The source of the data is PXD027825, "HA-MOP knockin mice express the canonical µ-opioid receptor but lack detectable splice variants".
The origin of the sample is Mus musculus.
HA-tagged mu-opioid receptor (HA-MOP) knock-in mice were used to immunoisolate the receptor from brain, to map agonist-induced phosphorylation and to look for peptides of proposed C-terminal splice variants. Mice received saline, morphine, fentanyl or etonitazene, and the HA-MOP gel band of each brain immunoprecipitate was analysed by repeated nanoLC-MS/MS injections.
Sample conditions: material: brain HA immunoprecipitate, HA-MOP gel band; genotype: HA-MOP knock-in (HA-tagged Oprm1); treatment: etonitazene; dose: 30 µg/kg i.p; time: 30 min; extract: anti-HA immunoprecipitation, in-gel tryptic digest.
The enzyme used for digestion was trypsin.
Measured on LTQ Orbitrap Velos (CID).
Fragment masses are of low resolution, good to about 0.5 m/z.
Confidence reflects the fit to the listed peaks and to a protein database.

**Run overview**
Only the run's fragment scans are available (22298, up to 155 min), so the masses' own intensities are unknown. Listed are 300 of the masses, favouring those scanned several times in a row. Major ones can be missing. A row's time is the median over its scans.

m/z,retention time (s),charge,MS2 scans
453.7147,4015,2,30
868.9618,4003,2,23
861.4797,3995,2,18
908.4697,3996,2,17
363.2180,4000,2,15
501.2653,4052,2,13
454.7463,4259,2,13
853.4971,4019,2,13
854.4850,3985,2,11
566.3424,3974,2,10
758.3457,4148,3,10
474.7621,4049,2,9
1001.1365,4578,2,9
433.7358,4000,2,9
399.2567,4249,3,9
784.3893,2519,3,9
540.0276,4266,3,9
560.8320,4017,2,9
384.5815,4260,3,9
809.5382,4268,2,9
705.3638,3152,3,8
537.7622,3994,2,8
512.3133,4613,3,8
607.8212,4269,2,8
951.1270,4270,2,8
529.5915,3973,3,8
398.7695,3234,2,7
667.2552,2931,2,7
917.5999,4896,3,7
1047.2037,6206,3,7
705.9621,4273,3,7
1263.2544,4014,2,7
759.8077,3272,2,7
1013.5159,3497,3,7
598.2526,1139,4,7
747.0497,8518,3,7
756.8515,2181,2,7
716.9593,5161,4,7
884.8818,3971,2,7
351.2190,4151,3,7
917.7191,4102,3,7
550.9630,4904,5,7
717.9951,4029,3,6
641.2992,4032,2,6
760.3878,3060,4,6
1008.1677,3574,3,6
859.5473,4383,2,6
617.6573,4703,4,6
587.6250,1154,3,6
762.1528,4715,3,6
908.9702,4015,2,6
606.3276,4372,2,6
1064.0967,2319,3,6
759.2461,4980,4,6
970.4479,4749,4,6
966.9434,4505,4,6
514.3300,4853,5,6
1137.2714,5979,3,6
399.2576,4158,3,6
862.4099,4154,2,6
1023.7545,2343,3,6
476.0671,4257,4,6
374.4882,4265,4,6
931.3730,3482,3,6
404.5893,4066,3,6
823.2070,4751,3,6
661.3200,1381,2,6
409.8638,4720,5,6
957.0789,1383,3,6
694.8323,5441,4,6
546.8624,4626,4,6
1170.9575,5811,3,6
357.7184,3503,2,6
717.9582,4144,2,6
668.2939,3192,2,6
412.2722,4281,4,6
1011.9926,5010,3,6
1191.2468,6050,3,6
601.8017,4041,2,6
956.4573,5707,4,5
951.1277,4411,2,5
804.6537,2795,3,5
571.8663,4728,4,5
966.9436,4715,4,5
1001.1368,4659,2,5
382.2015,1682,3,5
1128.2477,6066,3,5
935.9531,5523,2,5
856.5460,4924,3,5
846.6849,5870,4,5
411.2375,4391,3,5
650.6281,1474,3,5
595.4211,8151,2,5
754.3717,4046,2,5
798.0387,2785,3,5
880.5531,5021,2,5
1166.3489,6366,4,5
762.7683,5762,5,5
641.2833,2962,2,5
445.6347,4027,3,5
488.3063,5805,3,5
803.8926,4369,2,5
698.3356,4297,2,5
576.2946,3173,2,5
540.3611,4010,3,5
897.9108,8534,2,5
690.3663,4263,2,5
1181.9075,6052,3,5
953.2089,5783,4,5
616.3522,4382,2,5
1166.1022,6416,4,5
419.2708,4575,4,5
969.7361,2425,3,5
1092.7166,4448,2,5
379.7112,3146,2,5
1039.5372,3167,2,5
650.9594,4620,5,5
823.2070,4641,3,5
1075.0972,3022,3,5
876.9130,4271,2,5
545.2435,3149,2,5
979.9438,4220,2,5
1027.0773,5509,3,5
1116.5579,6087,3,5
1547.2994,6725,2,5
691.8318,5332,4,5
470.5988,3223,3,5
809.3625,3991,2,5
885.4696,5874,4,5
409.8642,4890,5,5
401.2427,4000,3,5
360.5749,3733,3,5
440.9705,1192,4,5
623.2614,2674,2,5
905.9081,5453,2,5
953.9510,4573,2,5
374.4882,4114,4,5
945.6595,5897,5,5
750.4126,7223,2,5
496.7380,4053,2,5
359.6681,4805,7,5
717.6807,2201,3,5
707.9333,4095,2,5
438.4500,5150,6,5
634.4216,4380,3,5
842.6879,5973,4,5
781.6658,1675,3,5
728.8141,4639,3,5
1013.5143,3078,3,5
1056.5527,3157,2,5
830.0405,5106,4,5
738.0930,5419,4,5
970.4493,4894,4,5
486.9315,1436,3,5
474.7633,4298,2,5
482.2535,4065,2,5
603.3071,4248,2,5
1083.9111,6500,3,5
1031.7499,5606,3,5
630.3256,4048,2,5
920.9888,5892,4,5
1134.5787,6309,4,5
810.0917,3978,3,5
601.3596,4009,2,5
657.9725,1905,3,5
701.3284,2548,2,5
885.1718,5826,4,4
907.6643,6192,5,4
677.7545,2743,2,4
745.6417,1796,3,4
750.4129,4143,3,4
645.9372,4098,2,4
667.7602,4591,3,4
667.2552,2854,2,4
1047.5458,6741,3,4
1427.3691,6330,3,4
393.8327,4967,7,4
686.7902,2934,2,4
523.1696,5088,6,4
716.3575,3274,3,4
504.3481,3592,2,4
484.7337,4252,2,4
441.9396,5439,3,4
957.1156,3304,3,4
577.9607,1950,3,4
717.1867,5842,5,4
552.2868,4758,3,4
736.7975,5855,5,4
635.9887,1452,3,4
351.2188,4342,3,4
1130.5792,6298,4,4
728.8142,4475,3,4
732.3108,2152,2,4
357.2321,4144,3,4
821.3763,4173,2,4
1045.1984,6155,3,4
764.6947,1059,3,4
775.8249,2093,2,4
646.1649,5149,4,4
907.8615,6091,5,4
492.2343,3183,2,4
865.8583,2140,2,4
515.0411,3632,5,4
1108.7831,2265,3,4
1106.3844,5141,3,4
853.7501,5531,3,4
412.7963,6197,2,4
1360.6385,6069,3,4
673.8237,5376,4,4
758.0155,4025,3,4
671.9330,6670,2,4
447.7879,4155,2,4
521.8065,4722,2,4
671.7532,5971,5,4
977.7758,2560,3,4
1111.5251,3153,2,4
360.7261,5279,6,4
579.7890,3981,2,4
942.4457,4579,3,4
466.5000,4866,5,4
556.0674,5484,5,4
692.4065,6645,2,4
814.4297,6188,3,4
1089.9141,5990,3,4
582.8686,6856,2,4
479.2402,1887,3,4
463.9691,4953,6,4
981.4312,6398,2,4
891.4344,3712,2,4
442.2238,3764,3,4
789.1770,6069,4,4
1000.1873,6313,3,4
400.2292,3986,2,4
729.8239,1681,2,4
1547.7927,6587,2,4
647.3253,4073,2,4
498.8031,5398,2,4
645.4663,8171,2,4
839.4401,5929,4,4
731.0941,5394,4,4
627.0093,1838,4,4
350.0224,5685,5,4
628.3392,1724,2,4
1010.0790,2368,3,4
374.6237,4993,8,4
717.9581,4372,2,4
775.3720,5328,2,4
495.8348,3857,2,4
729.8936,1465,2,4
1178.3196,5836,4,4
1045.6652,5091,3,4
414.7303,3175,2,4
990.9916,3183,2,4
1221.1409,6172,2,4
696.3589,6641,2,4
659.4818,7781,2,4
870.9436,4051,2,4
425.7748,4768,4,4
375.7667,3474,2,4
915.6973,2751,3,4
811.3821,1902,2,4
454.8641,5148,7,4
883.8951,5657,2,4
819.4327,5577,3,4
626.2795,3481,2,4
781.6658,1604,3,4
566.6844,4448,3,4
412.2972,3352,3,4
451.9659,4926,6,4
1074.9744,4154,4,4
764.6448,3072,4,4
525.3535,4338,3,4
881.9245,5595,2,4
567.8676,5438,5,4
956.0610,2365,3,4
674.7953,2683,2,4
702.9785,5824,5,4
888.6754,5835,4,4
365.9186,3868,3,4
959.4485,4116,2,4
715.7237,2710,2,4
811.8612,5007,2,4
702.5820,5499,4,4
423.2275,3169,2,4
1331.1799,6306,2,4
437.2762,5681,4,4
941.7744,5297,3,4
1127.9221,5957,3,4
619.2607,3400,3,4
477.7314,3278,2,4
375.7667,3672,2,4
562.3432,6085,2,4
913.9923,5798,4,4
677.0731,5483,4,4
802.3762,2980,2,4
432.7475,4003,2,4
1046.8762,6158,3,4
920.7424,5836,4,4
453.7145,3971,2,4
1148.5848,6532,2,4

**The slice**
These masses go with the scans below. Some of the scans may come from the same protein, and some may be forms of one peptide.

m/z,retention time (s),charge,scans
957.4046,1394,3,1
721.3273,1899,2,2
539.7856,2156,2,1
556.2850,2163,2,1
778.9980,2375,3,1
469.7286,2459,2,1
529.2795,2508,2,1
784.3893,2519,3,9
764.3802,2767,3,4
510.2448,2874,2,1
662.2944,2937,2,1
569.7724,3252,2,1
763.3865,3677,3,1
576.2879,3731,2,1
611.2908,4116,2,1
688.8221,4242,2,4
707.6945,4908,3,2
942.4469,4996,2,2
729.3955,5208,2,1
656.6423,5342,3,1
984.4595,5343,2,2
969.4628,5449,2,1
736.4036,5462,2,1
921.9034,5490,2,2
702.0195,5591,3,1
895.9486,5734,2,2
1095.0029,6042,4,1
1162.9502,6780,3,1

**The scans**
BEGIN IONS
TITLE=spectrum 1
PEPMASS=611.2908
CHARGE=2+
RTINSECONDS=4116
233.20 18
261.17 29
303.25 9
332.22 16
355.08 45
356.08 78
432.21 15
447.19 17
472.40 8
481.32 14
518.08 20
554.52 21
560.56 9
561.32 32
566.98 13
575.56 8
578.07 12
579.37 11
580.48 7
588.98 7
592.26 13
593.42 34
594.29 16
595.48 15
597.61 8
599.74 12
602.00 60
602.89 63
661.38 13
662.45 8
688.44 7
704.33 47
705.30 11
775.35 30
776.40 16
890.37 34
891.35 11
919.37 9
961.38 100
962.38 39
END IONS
Candidates, best first:
1. LFADAE(+14.02)EEQR (confidence 0.85)
From: Vesicle-fusing ATPase (Nsf, P46460)
Fragment assignments: a2 at 233.20, b2 at 261.17, y2 at 303.25, b3 at 332.22, y3 at 432.21, b4 at 447.19, y8-H2O++ at 472.40, y8++ at 481.32, y4 at 561.32, p-H2O++ at 602.00, b6 at 661.38, y5 at 704.33, y5 isotope at 705.30, y6 at 775.35, y6 isotope at 776.40, y7 at 890.37, y7 isotope at 891.35, b8 at 919.37, y8 at 961.38, y8 isotope at 962.38

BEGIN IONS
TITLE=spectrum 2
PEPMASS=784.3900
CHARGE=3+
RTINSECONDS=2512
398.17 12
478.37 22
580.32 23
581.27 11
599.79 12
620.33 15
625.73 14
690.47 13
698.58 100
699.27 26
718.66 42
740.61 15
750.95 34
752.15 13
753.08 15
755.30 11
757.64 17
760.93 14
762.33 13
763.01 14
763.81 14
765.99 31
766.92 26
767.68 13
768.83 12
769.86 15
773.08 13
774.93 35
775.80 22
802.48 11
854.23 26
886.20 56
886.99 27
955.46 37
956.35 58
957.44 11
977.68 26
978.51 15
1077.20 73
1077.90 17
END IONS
Candidates, best first:
1. TPPQ(+0.98)RPPPQGGPGQPQGM(+15.99)QPPGK (confidence 0.25)
2. TPPQRPPPQGGPGQ(+0.98)PQGM(+15.99)QPPGK (confidence 0.20)
3. TPPQRPPPQ(+0.98)GGPGQPQGM(+15.99)QPPGK (confidence 0.15)
4. TPPQRPPPQGGPGQPQGM(+15.99)Q(+0.98)PPGK (confidence 0.10)
Positional isomers that this scan does not fully resolve.
From: Synapsin-2 (Syn2, Q64332), if the peptide is right
Fragment assignments, taking the likeliest candidate: y4 at 398.17, y9++ at 478.37, b14++ at 698.58, y21+++ at 718.66, y15++ at 740.61, y22+++ at 750.95, b16-H2O++ at 802.48, y18++ at 886.20, y9 at 955.46, b19++ at 977.68, y21++ at 1077.20

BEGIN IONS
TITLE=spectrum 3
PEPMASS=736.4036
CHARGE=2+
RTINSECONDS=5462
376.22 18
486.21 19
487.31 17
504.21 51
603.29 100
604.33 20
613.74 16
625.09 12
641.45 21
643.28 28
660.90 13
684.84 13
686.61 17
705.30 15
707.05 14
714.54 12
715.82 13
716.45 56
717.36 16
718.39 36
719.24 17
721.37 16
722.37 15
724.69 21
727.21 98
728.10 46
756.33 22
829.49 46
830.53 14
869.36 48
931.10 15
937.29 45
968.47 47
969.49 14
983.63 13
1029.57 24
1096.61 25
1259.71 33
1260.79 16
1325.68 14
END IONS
Candidates, best first:
1. VLDDGE(+14.02)LLVQQTK (confidence 0.85)
From: Vesicle-fusing ATPase (Nsf, P46460)
Fragment assignments: y3 at 376.22, y4-H2O at 486.21, y4 at 504.21, y5 at 603.29, y5 isotope at 604.33, b6 at 643.28, y6 at 716.45, y6 isotope at 717.36, p-H2O++ at 727.21, b7 at 756.33, y7 at 829.49, y7 isotope at 830.53, b8 at 869.36, b9 at 968.47, b9 isotope at 969.49, y9 at 1029.57, b10 at 1096.61, y11 at 1259.71, y11 isotope at 1260.79, b12 at 1325.68

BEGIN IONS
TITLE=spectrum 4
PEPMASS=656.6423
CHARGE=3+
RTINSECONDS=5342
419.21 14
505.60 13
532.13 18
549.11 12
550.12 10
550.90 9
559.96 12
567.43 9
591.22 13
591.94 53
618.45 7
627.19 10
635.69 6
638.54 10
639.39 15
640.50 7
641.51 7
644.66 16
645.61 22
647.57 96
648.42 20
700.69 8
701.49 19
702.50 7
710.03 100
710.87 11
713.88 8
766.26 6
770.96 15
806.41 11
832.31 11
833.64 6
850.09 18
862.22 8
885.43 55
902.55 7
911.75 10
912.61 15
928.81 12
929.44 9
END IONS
Candidates, best first:
1. EFC(+57.02)IPTSSTIEQQNSAR (confidence 0.90)
From: Mu-type opioid receptor (Oprm1, P42866)
Fragment assignments: b3-H2O at 419.21, b4-H2O at 532.13, b10-H2O++ at 559.96, y10++ at 567.43, b5 at 647.57, b5 isotope at 648.42, y13++ at 710.03, y14++ at 766.26, y7 at 832.31, b15++ at 862.22

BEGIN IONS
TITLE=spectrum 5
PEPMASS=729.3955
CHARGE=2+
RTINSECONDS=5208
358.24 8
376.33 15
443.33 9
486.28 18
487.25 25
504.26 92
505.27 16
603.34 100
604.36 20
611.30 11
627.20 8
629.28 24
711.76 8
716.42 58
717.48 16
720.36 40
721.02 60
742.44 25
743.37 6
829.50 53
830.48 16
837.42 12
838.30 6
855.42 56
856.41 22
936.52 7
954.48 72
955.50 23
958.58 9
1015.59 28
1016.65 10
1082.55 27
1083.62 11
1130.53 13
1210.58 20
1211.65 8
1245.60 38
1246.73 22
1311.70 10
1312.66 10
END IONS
Against scan 3, this peptide measures about 14.02 Da lighter. The peaks in common include that scan's y3, y4, y5, y6 and y7. Shifted by that mass: that scan's b6 to 629.28, b7 to 742.44, b8 to 855.42, b9 to 954.48, b10 to 1082.55.
Candidates, best first:
1. VLDDGELLVQQTK (confidence 0.99)
From: Vesicle-fusing ATPase (Nsf, P46460)
Fragment assignments: y3-H2O at 358.24, y3 at 376.33, b4 at 443.33, y4-H2O at 486.28, y4-NH3 at 487.25, y4 at 504.26, y4 isotope at 505.27, y5 at 603.34, y5 isotope at 604.36, b6-H2O at 611.30, b6 at 629.28, y6 at 716.42, y6 isotope at 717.48, p-H2O++ at 720.36, b7 at 742.44, b7 isotope at 743.37, y7 at 829.50, y7 isotope at 830.48, b8-H2O at 837.42, b8-H2O isotope at 838.30, b8 at 855.42, b8 isotope at 856.41, b9-H2O at 936.52, b9 at 954.48, b9 isotope at 955.50, y8 at 958.58, y9 at 1015.59, y9 isotope at 1016.65, b10 at 1082.55, b10 isotope at 1083.62, y10 at 1130.53, b11 at 1210.58, b11 isotope at 1211.65, y11 at 1245.60, y11 isotope at 1246.73, b12 at 1311.70

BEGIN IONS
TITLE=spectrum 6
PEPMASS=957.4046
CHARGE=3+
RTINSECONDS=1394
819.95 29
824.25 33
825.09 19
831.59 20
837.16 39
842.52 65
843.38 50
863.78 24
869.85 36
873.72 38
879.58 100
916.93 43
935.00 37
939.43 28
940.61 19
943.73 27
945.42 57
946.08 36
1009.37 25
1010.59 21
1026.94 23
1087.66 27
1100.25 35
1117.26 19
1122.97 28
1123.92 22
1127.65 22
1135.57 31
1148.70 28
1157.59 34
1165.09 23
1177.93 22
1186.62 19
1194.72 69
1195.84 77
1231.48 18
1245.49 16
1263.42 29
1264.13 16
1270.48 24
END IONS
Candidates, best first:
1. SEQHGSSSGLSSSYGQ(+0.98)HGSGSHQSSGHGR (confidence 0.20)
2. SEQHGSSSGLSSSYGQHGSGSHQ(+0.98)SSGHGR (confidence 0.15)
Positional isomers that this scan does not fully resolve.
From: Hornerin (HRNR, Q86YZ3, Homo sapiens), a common contaminant, if the peptide is right
Fragment assignments, taking the likeliest candidate: y17++ at 863.78, y10 at 1009.37, y23++ at 1122.97, b13 at 1231.48, y26++ at 1263.42

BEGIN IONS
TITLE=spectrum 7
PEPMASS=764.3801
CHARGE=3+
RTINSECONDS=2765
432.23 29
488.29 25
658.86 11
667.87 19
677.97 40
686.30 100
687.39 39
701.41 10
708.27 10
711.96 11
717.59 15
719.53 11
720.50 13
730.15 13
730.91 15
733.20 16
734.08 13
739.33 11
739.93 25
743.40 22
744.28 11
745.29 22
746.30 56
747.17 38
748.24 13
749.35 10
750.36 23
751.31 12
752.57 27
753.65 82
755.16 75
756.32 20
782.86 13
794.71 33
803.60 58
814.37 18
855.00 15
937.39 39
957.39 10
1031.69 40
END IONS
Candidates, best first:
1. TKPQQPAGEPATQE(+14.02)QPTPESR (confidence 0.40)
From: Rabphilin-3A (Rph3a, P47708), if the peptide is right
Fragment assignments: y4 at 488.29, b13-H2O++ at 658.86, b13++ at 667.87, y12++ at 677.97, y6 at 686.30, y6 isotope at 687.39, b14++ at 739.33, b15++ at 803.60, y7 at 814.37, y16++ at 855.00, b9 at 937.39, y8 at 957.39, y19++ at 1031.69

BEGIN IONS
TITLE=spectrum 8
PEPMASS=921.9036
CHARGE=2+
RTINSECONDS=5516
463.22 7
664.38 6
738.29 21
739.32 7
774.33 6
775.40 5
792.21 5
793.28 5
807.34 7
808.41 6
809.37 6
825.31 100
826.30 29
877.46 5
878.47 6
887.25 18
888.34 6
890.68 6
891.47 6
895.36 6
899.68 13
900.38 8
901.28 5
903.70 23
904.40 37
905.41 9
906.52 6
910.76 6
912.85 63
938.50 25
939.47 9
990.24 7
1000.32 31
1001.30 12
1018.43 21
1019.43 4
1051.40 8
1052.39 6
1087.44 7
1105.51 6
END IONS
Candidates, best first: no peptide assigned

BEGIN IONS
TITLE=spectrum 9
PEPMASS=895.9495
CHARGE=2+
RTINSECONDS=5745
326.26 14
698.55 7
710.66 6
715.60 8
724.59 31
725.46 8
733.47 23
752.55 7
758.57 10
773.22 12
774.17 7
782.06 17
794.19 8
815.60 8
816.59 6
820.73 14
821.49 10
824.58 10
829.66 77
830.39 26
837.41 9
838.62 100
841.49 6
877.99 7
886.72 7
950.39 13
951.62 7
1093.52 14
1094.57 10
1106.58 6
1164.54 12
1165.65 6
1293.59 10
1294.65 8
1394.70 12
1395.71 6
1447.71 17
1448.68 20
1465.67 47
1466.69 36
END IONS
Candidates, best first:
1. TNHQLENLE(+14.02)AETAPLP (confidence 0.90)
From: Mu-type opioid receptor (Oprm1, P42866)
Fragment assignments: y3 at 326.26, y7 at 698.55, b13++ at 733.47, b14++ at 782.06, b7 at 837.41, b15++ at 838.62, y8 at 841.49, b8 at 950.39, b9 at 1093.52, b9 isotope at 1094.57, b10 at 1164.54, b10 isotope at 1165.65, b11 at 1293.59, b11 isotope at 1294.65, b12 at 1394.70, b12 isotope at 1395.71, b13-H2O at 1447.71, b13-NH3 at 1448.68, b13 at 1465.67, b13 isotope at 1466.69

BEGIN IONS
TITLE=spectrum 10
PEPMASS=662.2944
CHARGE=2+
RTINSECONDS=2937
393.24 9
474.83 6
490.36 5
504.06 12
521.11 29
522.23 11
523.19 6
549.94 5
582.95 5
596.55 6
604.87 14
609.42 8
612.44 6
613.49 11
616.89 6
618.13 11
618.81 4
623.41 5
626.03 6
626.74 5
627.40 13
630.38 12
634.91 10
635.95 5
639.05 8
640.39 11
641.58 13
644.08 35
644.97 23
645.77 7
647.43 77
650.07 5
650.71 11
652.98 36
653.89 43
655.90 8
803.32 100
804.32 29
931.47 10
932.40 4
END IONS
Candidates, best first:
1. N(+0.98)YNQPSEVTDR (confidence 0.90)
From: CaM kinase-like vesicle-associated protein (Camkv, Q3UHL1)
Fragment assignments: b3 or y7-H2O++ at 393.24, y4 at 490.36, b4-NH3 at 504.06, b4 at 521.11, b4 isotope at 522.23, y10++ at 604.87, b5 at 618.13, p-H2O++ at 652.98, y7 at 803.32, y7 isotope at 804.32, y8 at 931.47, y8 isotope at 932.40

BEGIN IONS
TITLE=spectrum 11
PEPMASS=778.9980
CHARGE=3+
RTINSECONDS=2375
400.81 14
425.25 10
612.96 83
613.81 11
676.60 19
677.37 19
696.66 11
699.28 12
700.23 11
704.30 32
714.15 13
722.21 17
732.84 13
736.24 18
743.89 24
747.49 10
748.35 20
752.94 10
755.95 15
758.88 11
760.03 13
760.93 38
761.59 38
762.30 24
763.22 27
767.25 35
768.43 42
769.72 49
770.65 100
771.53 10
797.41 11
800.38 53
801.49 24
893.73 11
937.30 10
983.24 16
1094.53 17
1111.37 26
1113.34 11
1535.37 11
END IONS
Candidates, best first:
1. SEM(+15.99)C(+57.02)ENSEQPQAQPETPTQK (confidence 0.60)
From: Reticulon-3 (Rtn3, Q9ES97), if the peptide is right
Fragment assignments: y7++ at 400.81, y11++ at 612.96, b12++ at 704.30, b6 at 767.25, b13++ at 768.43, y7 at 800.38, y7 isotope at 801.49, b8 at 983.24, b9 at 1111.37, b13 at 1535.37

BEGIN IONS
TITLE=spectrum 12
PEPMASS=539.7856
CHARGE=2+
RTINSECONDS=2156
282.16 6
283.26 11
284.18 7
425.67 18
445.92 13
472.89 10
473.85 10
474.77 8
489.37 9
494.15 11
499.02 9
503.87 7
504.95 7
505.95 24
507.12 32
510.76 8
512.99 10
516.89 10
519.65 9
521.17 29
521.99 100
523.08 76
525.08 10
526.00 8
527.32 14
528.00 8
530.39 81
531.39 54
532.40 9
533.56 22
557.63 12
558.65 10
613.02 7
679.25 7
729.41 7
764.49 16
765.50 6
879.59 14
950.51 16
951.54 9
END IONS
Candidates, best first:
1. KAN(+0.98)SFQQVR (confidence 0.80)
2. KANSFQQ(+0.98)VR (confidence 0.10)
3. KANSFQ(+0.98)QVR (confidence 0.05)
Positional isomers that this scan does not fully resolve.
From: High affinity immunoglobulin gamma Fc receptor I (Fcgr1, P26151)
Fragment assignments, taking the likeliest candidate: y4 at 530.39, y6 at 764.49, y6 isotope at 765.50, y7 at 879.59, y8 at 950.51, y8 isotope at 951.54

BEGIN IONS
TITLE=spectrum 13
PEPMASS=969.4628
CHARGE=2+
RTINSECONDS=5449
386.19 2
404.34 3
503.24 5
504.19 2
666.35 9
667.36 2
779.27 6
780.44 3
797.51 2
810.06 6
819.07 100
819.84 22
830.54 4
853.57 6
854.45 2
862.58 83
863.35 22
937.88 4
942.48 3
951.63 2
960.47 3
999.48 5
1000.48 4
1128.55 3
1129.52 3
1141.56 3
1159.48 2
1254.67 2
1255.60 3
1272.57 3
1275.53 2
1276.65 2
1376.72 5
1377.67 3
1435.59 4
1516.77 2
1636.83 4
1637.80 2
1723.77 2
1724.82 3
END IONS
Candidates, best first:
1. TISPYTM(+15.99)EGYLYVQEK (confidence 0.99)
From: Rho GTPase-activating protein 26 (Arhgap26, Q6ZQ82)
Fragment assignments: y3-H2O at 386.19, y3 at 404.34, y4 at 503.24, y4 isotope at 504.19, y5 at 666.35, y5 isotope at 667.36, y6 at 779.27, y6 isotope at 780.44, y13-H2O++ at 810.06, y13++ at 819.07, y14-H2O++ at 853.57, y14++ at 862.58, y7 at 942.48, p-H2O++ at 960.47, y8 at 999.48, y9 at 1128.55, b10-H2O at 1141.56, b10 at 1159.48, b11-H2O at 1254.67, b11 at 1272.57, y10 at 1275.53, y11 at 1376.72, y11 isotope at 1377.67, b12 at 1435.59, b13-H2O at 1516.77, y13 at 1636.83, y13 isotope at 1637.80, y14 at 1723.77, y14 isotope at 1724.82

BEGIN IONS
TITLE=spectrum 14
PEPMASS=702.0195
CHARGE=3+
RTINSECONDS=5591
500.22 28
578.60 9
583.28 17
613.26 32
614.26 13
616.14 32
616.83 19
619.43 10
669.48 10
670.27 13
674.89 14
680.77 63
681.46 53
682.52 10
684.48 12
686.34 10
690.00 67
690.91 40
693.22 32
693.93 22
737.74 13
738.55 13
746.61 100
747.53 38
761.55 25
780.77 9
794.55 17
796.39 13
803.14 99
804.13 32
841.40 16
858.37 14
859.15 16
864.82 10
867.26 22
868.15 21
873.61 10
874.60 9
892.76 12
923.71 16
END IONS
Candidates, best first:
1. (-17.03)-QM(+15.99)LQLLM(+15.99)NHLANVANNHK (confidence 0.99)
From: Rho GTPase-activating protein 26 (Arhgap26, Q6ZQ82)
Fragment assignments: b4 at 500.22, y5 at 583.28, b5 at 613.26, b5 isotope at 614.26, y16+++ or y11++ at 616.14, b10++ at 619.43, y12++ at 690.00, y13++ at 746.61, b13++ at 761.55, y7 at 796.39, y14++ at 803.14, y16++ at 923.71

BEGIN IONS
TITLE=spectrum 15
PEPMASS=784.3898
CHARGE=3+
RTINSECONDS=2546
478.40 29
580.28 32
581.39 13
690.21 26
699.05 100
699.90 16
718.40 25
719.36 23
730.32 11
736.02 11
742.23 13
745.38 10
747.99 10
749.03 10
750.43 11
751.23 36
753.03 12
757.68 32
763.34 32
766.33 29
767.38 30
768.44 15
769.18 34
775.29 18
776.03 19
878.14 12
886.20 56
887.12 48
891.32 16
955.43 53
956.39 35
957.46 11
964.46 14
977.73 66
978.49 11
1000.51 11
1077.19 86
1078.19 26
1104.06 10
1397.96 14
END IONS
Candidates, best first:
1. TPPQRPPPQ(+0.98)GGPGQPQGM(+15.99)QPPGK (confidence 0.45)
2. TPPQ(+0.98)RPPPQGGPGQPQGM(+15.99)QPPGK (confidence 0.20)
3. TPPQRPPPQGGPGQ(+0.98)PQGM(+15.99)QPPGK (confidence 0.15)
Positional isomers that this scan does not fully resolve.
From: Synapsin-2 (Syn2, Q64332), if the peptide is right
Fragment assignments, taking the likeliest candidate: y9++ at 478.40, b5 at 580.28, b5 isotope at 581.39, b14++ at 699.05, y21+++ at 718.40, y7 at 730.32, y18++ at 886.20, y9 at 955.43, y9 isotope at 956.39, y19++ at 964.46, b19++ at 977.73, b9 at 1000.51, y21++ at 1077.19

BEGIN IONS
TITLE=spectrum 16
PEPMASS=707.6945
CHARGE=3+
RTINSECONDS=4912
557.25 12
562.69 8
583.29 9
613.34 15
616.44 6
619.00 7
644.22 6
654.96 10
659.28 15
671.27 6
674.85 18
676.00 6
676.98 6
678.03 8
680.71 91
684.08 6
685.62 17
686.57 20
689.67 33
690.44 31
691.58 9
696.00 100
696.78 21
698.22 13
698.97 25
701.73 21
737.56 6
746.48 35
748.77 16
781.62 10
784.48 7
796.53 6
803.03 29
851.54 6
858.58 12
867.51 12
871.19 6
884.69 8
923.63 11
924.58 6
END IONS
Compared with scan 14, the neutral mass is about 17.02 Da heavier. Recurring here: scan 14's y5, y12++, y13++, y14++ and y16++.
Candidates, best first:
1. QM(+15.99)LQLLM(+15.99)NHLANVANNHK (confidence 0.90)
From: Rho GTPase-activating protein 26 (Arhgap26, Q6ZQ82)
Fragment assignments: y5 at 583.29, b5-NH3 at 613.34, y12++ at 689.67, p-H2O+++ at 701.73, y13++ at 746.48, y14++ at 803.03, y8 at 867.51, y16++ at 923.63

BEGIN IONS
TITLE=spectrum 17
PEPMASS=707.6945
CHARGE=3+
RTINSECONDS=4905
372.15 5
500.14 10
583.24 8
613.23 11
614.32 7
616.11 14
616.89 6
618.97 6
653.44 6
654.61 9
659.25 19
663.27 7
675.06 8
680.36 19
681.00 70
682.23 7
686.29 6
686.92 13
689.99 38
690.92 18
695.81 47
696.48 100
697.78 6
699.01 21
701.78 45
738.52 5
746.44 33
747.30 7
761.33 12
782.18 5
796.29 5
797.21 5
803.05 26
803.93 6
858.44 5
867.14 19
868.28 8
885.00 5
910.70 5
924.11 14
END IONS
Same precursor as scan 16 and at about the same time. Recurring here: that scan's y5, y12++, y13++ and y14++.
Candidates, best first:
1. QM(+15.99)LQLLM(+15.99)NHLANVANNHK (confidence 0.90)
From: Rho GTPase-activating protein 26 (Arhgap26, Q6ZQ82)
Fragment assignments: b4-NH3 at 500.14, y5 at 583.24, b5-NH3 at 613.23, y11++ or y16+++ at 616.11, b11++ at 663.27, y12++ at 689.99, p-H2O+++ at 701.78, y13++ at 746.44, b13-NH3++ or b13-H2O++ at 761.33, y7 at 796.29, y14++ at 803.05, y15++ or y8 at 867.14

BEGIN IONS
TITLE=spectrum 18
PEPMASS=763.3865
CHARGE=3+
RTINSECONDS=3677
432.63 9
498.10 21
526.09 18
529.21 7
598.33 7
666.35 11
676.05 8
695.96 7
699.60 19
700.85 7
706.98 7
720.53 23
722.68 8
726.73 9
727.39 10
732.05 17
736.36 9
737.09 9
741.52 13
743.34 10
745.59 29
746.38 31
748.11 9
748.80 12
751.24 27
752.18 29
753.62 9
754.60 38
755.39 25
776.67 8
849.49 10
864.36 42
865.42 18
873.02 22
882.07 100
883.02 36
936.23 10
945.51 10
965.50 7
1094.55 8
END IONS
Candidates, best first:
1. (-17.03)-QYNHPILSSATQTPTHEKPR (confidence 0.99)
From: Protein shisa-6 (Shisa6, Q3UH99)
Fragment assignments: y7++ at 432.63, a4 at 498.10, b4 at 526.09, y4 at 529.21, y5 at 666.35, y13++ at 720.53, b6 at 736.36, y14++ at 776.67, b7 at 849.49, y7 at 864.36, y7 isotope at 865.42, y16-H2O++ at 873.02, y16++ at 882.07, y8 at 965.50, b10 at 1094.55

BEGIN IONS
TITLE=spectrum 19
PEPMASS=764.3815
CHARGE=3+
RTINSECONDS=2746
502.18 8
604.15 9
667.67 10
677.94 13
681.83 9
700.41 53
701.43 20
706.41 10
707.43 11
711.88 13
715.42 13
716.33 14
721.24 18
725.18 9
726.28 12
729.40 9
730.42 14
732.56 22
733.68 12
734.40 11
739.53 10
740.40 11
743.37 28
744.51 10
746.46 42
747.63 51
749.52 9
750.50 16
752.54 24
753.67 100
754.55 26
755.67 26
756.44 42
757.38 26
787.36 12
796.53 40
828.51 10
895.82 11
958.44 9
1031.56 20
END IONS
Candidates, best first:
1. TKPQQPAGEPATQEQPTPE(+14.02)SR (confidence 0.35)
From: Rabphilin-3A (Rph3a, P47708), if the peptide is right
Fragment assignments: y4 at 502.18, b12++ at 604.15, y12++ at 677.94, y6 at 700.41, y6 isotope at 701.43, b14++ at 732.56, b7-NH3 at 734.40, b15++ at 796.53, y7 at 828.51, b17++ at 895.82, y19++ at 1031.56

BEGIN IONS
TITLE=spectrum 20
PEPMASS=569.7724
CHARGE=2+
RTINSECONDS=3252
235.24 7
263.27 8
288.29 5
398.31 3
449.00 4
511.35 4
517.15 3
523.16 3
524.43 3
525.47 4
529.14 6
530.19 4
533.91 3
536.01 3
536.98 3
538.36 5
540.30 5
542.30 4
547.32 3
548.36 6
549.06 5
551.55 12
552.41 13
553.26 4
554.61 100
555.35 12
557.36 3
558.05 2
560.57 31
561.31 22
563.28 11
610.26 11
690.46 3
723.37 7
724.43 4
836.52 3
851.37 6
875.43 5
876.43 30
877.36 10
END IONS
Candidates, best first:
1. YVGESEAN(+0.98)IR (confidence 0.30)
From: Vesicle-fusing ATPase (Nsf, P46460), if the peptide is right
Fragment assignments: a2 at 235.24, b2 at 263.27, y2 at 288.29, p-H2O++ at 560.57, y6 at 690.46, b8 at 851.37, y8 at 876.43, y8 isotope at 877.36

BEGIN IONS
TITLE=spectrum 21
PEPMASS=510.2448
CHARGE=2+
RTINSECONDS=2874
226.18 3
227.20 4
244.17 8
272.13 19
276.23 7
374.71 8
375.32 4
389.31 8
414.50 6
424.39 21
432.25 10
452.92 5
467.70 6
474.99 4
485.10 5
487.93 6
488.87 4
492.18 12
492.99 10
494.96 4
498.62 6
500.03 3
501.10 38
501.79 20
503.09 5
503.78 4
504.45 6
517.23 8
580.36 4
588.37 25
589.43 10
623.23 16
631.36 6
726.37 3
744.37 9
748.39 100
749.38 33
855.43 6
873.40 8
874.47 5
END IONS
Candidates, best first:
1. DGVC(+57.02)AQIEK (confidence 0.99)
From: CaM kinase-like vesicle-associated protein (Camkv, Q3UHL1)
Fragment assignments: a3 at 244.17, b3 at 272.13, y2 at 276.23, y6++ at 374.71, y3 at 389.31, y7++ at 424.39, b4 at 432.25, y8++ at 452.92, p-H2O++ at 501.10, b5 at 503.09, y4 at 517.23, y5 at 588.37, y5 isotope at 589.43, b6 at 631.36, b7-H2O at 726.37, b7 at 744.37, y6 at 748.39, y6 isotope at 749.38, b8-H2O at 855.43, b8 at 873.40, b8 isotope at 874.47

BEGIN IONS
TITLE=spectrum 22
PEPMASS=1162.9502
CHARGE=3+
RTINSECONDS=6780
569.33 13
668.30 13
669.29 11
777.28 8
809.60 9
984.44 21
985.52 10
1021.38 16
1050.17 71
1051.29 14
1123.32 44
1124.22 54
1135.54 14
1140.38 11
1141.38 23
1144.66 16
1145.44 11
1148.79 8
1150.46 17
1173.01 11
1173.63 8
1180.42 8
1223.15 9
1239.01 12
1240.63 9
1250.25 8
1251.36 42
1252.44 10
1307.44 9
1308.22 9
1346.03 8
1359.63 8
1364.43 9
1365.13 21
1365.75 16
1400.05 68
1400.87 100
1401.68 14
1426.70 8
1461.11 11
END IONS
Candidates, best first:
1. QNLMTVANLGVVFGPTLLRPQ(+0.98)EETVAAIM(+15.99)DIK isolated at M+1 (confidence 0.85)
From: Rho GTPase-activating protein 26 (Arhgap26, Q6ZQ82)
Fragment assignments: y7 at 777.28, y14++ or y22-H2O+++ at 809.60, y18++ at 1021.38, y19++ at 1050.17, y20++ at 1123.32, y21++ at 1173.01, y22++ at 1223.15, b12 at 1240.63, y23++ at 1251.36, b25-H2O++ at 1346.03, a13 at 1359.63, y25++ at 1365.13, y26++ at 1400.05, b14-H2O or b27++ at 1426.70

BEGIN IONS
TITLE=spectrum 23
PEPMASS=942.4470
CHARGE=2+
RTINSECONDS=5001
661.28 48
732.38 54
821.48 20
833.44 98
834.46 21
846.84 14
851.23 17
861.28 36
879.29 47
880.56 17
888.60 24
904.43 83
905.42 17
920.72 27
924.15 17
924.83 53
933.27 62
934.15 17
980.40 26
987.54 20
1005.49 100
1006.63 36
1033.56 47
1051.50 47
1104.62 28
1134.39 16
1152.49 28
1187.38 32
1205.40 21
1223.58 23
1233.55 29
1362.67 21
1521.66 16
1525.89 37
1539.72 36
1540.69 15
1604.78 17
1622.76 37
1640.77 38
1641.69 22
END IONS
Candidates, best first:
1. SDGVYEEVTATASQTTPK (confidence 0.99)
From: High affinity immunoglobulin gamma Fc receptor I (Fcgr1, P26151)
Fragment assignments: y6 at 661.28, y7 at 732.38, y8 at 833.44, y8 isotope at 834.46, b8-H2O at 861.28, b8 at 879.29, y9 at 904.43, y9 isotope at 905.42, p-H2O++ at 933.27, b9 at 980.40, y10-H2O at 987.54, y10 at 1005.49, y10 isotope at 1006.63, b10 at 1051.50, y11 at 1104.62, b11-H2O at 1134.39, b11 at 1152.49, b12 at 1223.58, y12 at 1233.55, y13 at 1362.67, b15-H2O at 1521.66, y14 at 1525.89, b15 at 1539.72, b15 isotope at 1540.69, b16 at 1640.77, b16 isotope at 1641.69

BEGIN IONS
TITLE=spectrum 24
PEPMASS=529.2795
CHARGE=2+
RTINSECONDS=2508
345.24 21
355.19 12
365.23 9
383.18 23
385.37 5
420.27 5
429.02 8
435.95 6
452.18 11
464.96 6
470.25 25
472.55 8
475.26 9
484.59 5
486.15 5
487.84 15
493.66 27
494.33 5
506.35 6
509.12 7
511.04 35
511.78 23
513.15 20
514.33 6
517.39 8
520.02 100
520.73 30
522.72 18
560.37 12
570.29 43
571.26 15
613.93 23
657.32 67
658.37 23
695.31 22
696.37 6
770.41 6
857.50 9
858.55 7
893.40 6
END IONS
Candidates, best first:
1. Q(+0.98)ASISGPAPTK (confidence 0.99)
From: Synapsin-1 (Syn1, O88935)
Fragment assignments: y3 at 345.24, b4-H2O at 383.18, y10++ at 464.96, b5-H2O at 470.25, y5 at 513.15, y5 isotope at 514.33, p-H2O++ at 520.02, y6 at 570.29, y6 isotope at 571.26, y7 at 657.32, y7 isotope at 658.37, b8-H2O at 695.31, y8 at 770.41, y9 at 857.50, b10-H2O at 893.40

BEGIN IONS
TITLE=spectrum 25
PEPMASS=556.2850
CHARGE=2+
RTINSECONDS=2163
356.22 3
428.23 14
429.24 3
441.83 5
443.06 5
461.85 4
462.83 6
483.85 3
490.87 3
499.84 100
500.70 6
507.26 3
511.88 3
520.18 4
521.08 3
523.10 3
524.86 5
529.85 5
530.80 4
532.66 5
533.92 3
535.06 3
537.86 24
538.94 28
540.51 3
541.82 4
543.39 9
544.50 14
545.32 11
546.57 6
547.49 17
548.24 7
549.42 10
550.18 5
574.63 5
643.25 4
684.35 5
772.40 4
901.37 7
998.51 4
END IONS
Candidates, best first:
1. IPEESQPPSK (confidence 0.98)
From: Rap guanine nucleotide exchange factor-like 1 (Rapgefl1, Q68EF8)
Fragment assignments: y4 at 428.23, y4 isotope at 429.24, y9++ at 499.84, p-H2O++ at 547.49, y6 at 643.25, b6 at 684.35, y7 at 772.40, y8 at 901.37, y9 at 998.51

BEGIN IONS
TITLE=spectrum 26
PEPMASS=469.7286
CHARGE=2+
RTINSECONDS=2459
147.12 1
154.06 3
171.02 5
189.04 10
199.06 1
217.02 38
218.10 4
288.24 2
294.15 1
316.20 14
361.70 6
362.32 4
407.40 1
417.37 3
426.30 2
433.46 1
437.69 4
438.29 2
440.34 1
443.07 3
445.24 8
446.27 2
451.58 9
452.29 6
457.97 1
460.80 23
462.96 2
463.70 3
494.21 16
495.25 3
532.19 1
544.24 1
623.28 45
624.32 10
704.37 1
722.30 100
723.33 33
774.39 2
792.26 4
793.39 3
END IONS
Candidates, best first:
1. SEVESLM(+15.99)K (confidence 0.99)
From: Rho GTPase-activating protein 26 (Arhgap26, Q6ZQ82)
Fragment assignments: a2 at 189.04, b2-H2O at 199.06, b2 at 217.02, y2 at 294.15, b3 at 316.20, y6++ at 361.70, y7++ at 426.30, b4 at 445.24, b4 isotope at 446.27, p-H2O++ at 460.80, y4 at 494.21, y4 isotope at 495.25, b5 at 532.19, y5 at 623.28, y5 isotope at 624.32, y6 at 722.30, y6 isotope at 723.33, b7 at 792.26

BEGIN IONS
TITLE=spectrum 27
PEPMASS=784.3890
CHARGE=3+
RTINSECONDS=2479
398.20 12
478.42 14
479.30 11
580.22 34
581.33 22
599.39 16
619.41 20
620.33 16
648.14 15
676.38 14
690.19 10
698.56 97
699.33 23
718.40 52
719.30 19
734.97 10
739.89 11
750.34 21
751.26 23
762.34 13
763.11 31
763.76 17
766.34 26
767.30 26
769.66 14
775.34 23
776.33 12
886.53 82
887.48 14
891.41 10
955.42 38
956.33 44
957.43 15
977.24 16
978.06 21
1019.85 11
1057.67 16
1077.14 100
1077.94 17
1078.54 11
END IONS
Candidates, best first:
1. TPPQRPPPQ(+0.98)GGPGQPQGM(+15.99)QPPGK (confidence 0.45)
2. TPPQ(+0.98)RPPPQGGPGQPQGM(+15.99)QPPGK (confidence 0.25)
3. TPPQRPPPQGGPGQ(+0.98)PQGM(+15.99)QPPGK (confidence 0.05)
Positional isomers that this scan does not fully resolve.
From: Synapsin-2 (Syn2, Q64332), if the peptide is right
Fragment assignments, taking the likeliest candidate: y4 at 398.20, y9++ at 478.42, b5 at 580.22, y12++ at 619.41, y13++ at 648.14, y14++ at 676.38, b14++ at 698.56, y21+++ at 718.40, y18++ at 886.53, y9 at 955.42, b10 at 1057.67, y21++ at 1077.14

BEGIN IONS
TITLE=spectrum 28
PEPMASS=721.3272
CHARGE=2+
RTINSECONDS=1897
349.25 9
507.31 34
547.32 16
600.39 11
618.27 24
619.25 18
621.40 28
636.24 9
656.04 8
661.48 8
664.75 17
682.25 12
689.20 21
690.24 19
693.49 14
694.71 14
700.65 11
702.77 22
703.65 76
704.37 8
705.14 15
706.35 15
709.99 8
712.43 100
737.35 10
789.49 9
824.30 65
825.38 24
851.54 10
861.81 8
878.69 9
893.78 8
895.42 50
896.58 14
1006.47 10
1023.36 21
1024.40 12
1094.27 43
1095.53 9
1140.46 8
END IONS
Candidates, best first:
1. LSM(+15.99)AQASTEASSDK (confidence 0.99)
From: Protein-arginine deiminase type-2 (Padi2, Q08642)
Fragment assignments: y3 at 349.25, y5 at 507.31, b5 at 547.32, b6-H2O at 600.39, b6 at 618.27, y12++ at 621.40, y6 at 636.24, y13-H2O++ at 656.04, y13++ at 664.75, b7 at 705.14, p-H2O++ at 712.43, y7 at 737.35, y8 at 824.30, y8 isotope at 825.38, y9 at 895.42, y9 isotope at 896.58, b10 at 1006.47, y10 at 1023.36, y10 isotope at 1024.40, y11 at 1094.27

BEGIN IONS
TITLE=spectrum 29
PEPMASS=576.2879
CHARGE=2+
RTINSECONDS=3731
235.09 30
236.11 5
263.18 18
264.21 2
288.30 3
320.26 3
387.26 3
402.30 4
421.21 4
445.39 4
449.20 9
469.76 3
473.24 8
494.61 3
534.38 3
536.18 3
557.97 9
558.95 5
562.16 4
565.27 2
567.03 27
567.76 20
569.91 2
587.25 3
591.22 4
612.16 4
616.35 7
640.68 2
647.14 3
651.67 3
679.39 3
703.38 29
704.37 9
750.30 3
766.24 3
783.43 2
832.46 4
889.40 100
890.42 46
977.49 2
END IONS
Candidates, best first:
1. YVGESE(+14.02)ANIR (confidence 0.90)
From: Vesicle-fusing ATPase (Nsf, P46460)
Fragment assignments: a2 at 235.09, b2 at 263.18, y2 at 288.30, b3 at 320.26, y3 at 402.30, a4 at 421.21, y8++ at 445.39, b4 at 449.20, y4 at 473.24, b5 at 536.18, p-H2O++ at 567.03, y5 at 616.35, b6 at 679.39, y6 at 703.38, y6 isotope at 704.37, b7 at 750.30, y7 at 832.46, y8 at 889.40, y8 isotope at 890.42, b9 at 977.49

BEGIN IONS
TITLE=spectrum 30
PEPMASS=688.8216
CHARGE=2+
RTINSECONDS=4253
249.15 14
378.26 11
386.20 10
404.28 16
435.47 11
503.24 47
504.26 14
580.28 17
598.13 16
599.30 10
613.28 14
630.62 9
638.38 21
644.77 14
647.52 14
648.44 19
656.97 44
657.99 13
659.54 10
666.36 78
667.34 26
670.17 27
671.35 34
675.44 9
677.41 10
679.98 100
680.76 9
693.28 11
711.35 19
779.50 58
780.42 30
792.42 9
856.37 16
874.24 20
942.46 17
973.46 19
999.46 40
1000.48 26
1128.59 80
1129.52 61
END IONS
Compared with scan 13, this peptide measures about 561.28 Da lighter. The peaks in common include that scan's y3, y4, y5, y6, y7, y8 and y9. Moved by the same mass: scan 13's b10 to 598.13 (b5 here), b11 to 711.35 (b6 here), b12 to 874.24 (b7 here).
Candidates, best first:
1. TM(+15.99)EGYLYVQEK (confidence 0.99)
From: Rho GTPase-activating protein 26 (Arhgap26, Q6ZQ82) (or a close relative)
Fragment assignments: b2 at 249.15, b3 at 378.26, y3-H2O at 386.20, y3 at 404.28, y4 at 503.24, y4 isotope at 504.26, b5-H2O at 580.28, b5 at 598.13, y10++ at 638.38, y5-H2O at 648.44, y5 at 666.36, y5 isotope at 667.34, p-H2O++ at 679.98, b6-H2O at 693.28, b6 at 711.35, y6 at 779.50, y6 isotope at 780.42, b7-H2O at 856.37, b7 at 874.24, y7 at 942.46, b8 at 973.46, y8 at 999.46, y8 isotope at 1000.48, y9 at 1128.59, y9 isotope at 1129.52

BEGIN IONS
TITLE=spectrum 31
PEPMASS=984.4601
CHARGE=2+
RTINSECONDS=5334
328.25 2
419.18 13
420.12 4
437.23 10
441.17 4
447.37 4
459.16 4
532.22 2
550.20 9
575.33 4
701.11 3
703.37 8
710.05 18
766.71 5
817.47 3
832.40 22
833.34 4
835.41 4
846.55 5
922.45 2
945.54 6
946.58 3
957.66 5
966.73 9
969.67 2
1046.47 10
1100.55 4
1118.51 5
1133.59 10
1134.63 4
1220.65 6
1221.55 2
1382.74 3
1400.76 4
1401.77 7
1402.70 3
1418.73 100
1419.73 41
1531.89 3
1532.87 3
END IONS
Candidates, best first:
1. EFC(+57.02)IPTSSTIEQQNSAR (confidence 0.99)
From: Mu-type opioid receptor (Oprm1, P42866)
Fragment assignments: b3-H2O at 419.18, b3 at 437.23, y4 at 447.37, b4-H2O at 532.22, b4 at 550.20, y5 at 575.33, y6 at 703.37, y13++ at 710.05, b7-H2O at 817.47, y7 at 832.40, y7 isotope at 833.34, b7 at 835.41, y15++ at 846.55, b8 at 922.45, y8 at 945.54, y8 isotope at 946.58, y9 at 1046.47, b10-H2O at 1118.51, y10 at 1133.59, y10 isotope at 1134.63, y11 at 1220.65, y11 isotope at 1221.55, y13-H2O at 1400.76, y13-NH3 at 1401.77, y13-NH3 isotope at 1402.70, y13 at 1418.73, y13 isotope at 1419.73, y14 at 1531.89, y14 isotope at 1532.87

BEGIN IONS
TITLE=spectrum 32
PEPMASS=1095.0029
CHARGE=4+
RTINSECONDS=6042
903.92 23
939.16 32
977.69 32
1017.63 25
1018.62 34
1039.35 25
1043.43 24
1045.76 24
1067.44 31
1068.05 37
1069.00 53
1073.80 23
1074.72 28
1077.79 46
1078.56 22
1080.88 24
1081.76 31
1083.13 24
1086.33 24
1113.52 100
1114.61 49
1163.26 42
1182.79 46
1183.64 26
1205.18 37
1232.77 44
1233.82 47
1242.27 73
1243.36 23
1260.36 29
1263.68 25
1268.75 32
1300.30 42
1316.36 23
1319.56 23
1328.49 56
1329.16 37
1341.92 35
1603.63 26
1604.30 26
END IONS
Candidates, best first:
1. ALYAC(+57.02)QAEHDSELSFTAGTVFDNVHPSQEPGWLEGTLN(+0.98)GK (confidence 0.20)
2. ALYAC(+57.02)QAEHDSELSFTAGTVFDN(+0.98)VHPSQEPGWLEGTLNGK (confidence 0.20)
3. ALYAC(+57.02)QAEHDSELSFTAGTVFDNVHPSQ(+0.98)EPGWLEGTLNGK (confidence 0.10)
Positional isomers that this scan does not fully resolve.
From: Rho GTPase-activating protein 26 (Arhgap26, Q6ZQ82), if the peptide is right
Fragment assignments, taking the likeliest candidate: y9 at 1018.62, y30+++ at 1073.80, y20++ at 1113.52, y21++ at 1163.26, b32+++ at 1182.79, y23++ at 1242.27, y25++ at 1328.49, b29++ at 1603.63

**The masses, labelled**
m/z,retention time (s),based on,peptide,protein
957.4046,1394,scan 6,SEQHGSSSGLSSSYGQ(+0.98)HGSGSHQSSGHGR (only a guess),"HRNR of Homo sapiens, a contaminant, if the peptide is right"
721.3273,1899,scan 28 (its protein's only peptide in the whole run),LSM(+15.99)AQASTEASSDK,Padi2 (rests on one peptide)
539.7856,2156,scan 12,KAN(+0.98)SFQQVR (site uncertain),Fcgr1
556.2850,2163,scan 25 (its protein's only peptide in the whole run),IPEESQPPSK,Rapgefl1 (rests on one peptide)
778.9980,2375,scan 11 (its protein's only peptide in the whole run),SEM(+15.99)C(+57.02)ENSEQPQAQPETPTQK (uncertain),"Rtn3, if the peptide is right (rests on one peptide)"
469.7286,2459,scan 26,SEVESLM(+15.99)K,Arhgap26
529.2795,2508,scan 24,Q(+0.98)ASISGPAPTK,Syn1
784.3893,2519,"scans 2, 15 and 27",TPPQRPPPQ(+0.98)GGPGQPQGM(+15.99)QPPGK (only a guess),"Syn2, if the peptide is right"
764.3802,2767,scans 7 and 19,TKPQQPAGEPATQE(+14.02)QPTPESR (only a guess),"Rph3a, if the peptide is right"
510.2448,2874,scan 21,DGVC(+57.02)AQIEK,Camkv
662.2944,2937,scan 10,N(+0.98)YNQPSEVTDR,Camkv
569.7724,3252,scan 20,YVGESEAN(+0.98)IR (only a guess),"Nsf, if the peptide is right"
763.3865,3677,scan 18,(-17.03)-QYNHPILSSATQTPTHEKPR,Shisa6
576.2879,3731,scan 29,YVGESE(+14.02)ANIR,Nsf
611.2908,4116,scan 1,LFADAE(+14.02)EEQR,Nsf
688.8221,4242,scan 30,TM(+15.99)EGYLYVQEK,Arhgap26 (or a close relative)
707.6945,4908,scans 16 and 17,QM(+15.99)LQLLM(+15.99)NHLANVANNHK,Arhgap26
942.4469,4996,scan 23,SDGVYEEVTATASQTTPK,Fcgr1
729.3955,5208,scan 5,VLDDGELLVQQTK,Nsf
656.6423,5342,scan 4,EFC(+57.02)IPTSSTIEQQNSAR,Oprm1
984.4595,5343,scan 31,EFC(+57.02)IPTSSTIEQQNSAR,Oprm1
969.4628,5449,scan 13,TISPYTM(+15.99)EGYLYVQEK,Arhgap26
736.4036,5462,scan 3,VLDDGE(+14.02)LLVQQTK,Nsf
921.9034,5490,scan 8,not assigned,-
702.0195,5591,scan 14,(-17.03)-QM(+15.99)LQLLM(+15.99)NHLANVANNHK,Arhgap26
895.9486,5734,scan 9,TNHQLENLE(+14.02)AETAPLP,Oprm1
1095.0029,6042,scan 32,ALYAC(+57.02)QAEHDSELSFTAGTVFDNVHPSQEPGWLEGTLN(+0.98)GK (only a guess),"Arhgap26, if the peptide is right"
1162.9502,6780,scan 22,QNLMTVANLGVVFGPTLLRPQ(+0.98)EETVAAIM(+15.99)DIK isolated at M+1,Arhgap26

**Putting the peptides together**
- Scans 1, 3, 5 and 29: 3 peptides of Vesicle-fusing ATPase (Nsf, P46460). These scans cover residues 294-303, 305-314 and 517-529 of its 744 residues. Scan 20 may belong here too.
- Scans 4, 9 and 31: 2 peptides of Mu-type opioid receptor (Oprm1, P42866). These scans cover residues 349-365 and 383-398 of its 398 residues.
- Scans 10 and 21: 2 peptides of CaM kinase-like vesicle-associated protein (Camkv, Q3UHL1). These scans cover residues 13-23 and 298-306 of its 512 residues.
- Scans 12 and 23: 2 peptides of High affinity immunoglobulin gamma Fc receptor I (Fcgr1, P26151). These scans cover residues 344-370 of its 404 residues.
- Scans 13, 14, 16, 17, 22, 26 and 30: 5 peptides of Rho GTPase-activating protein 26 (Arhgap26, Q6ZQ82). These scans cover residues 244-251, 262-277 and 502-551 of its 814 residues. 1 of the peptides could also come from a close relative. Scan 32 may belong here too.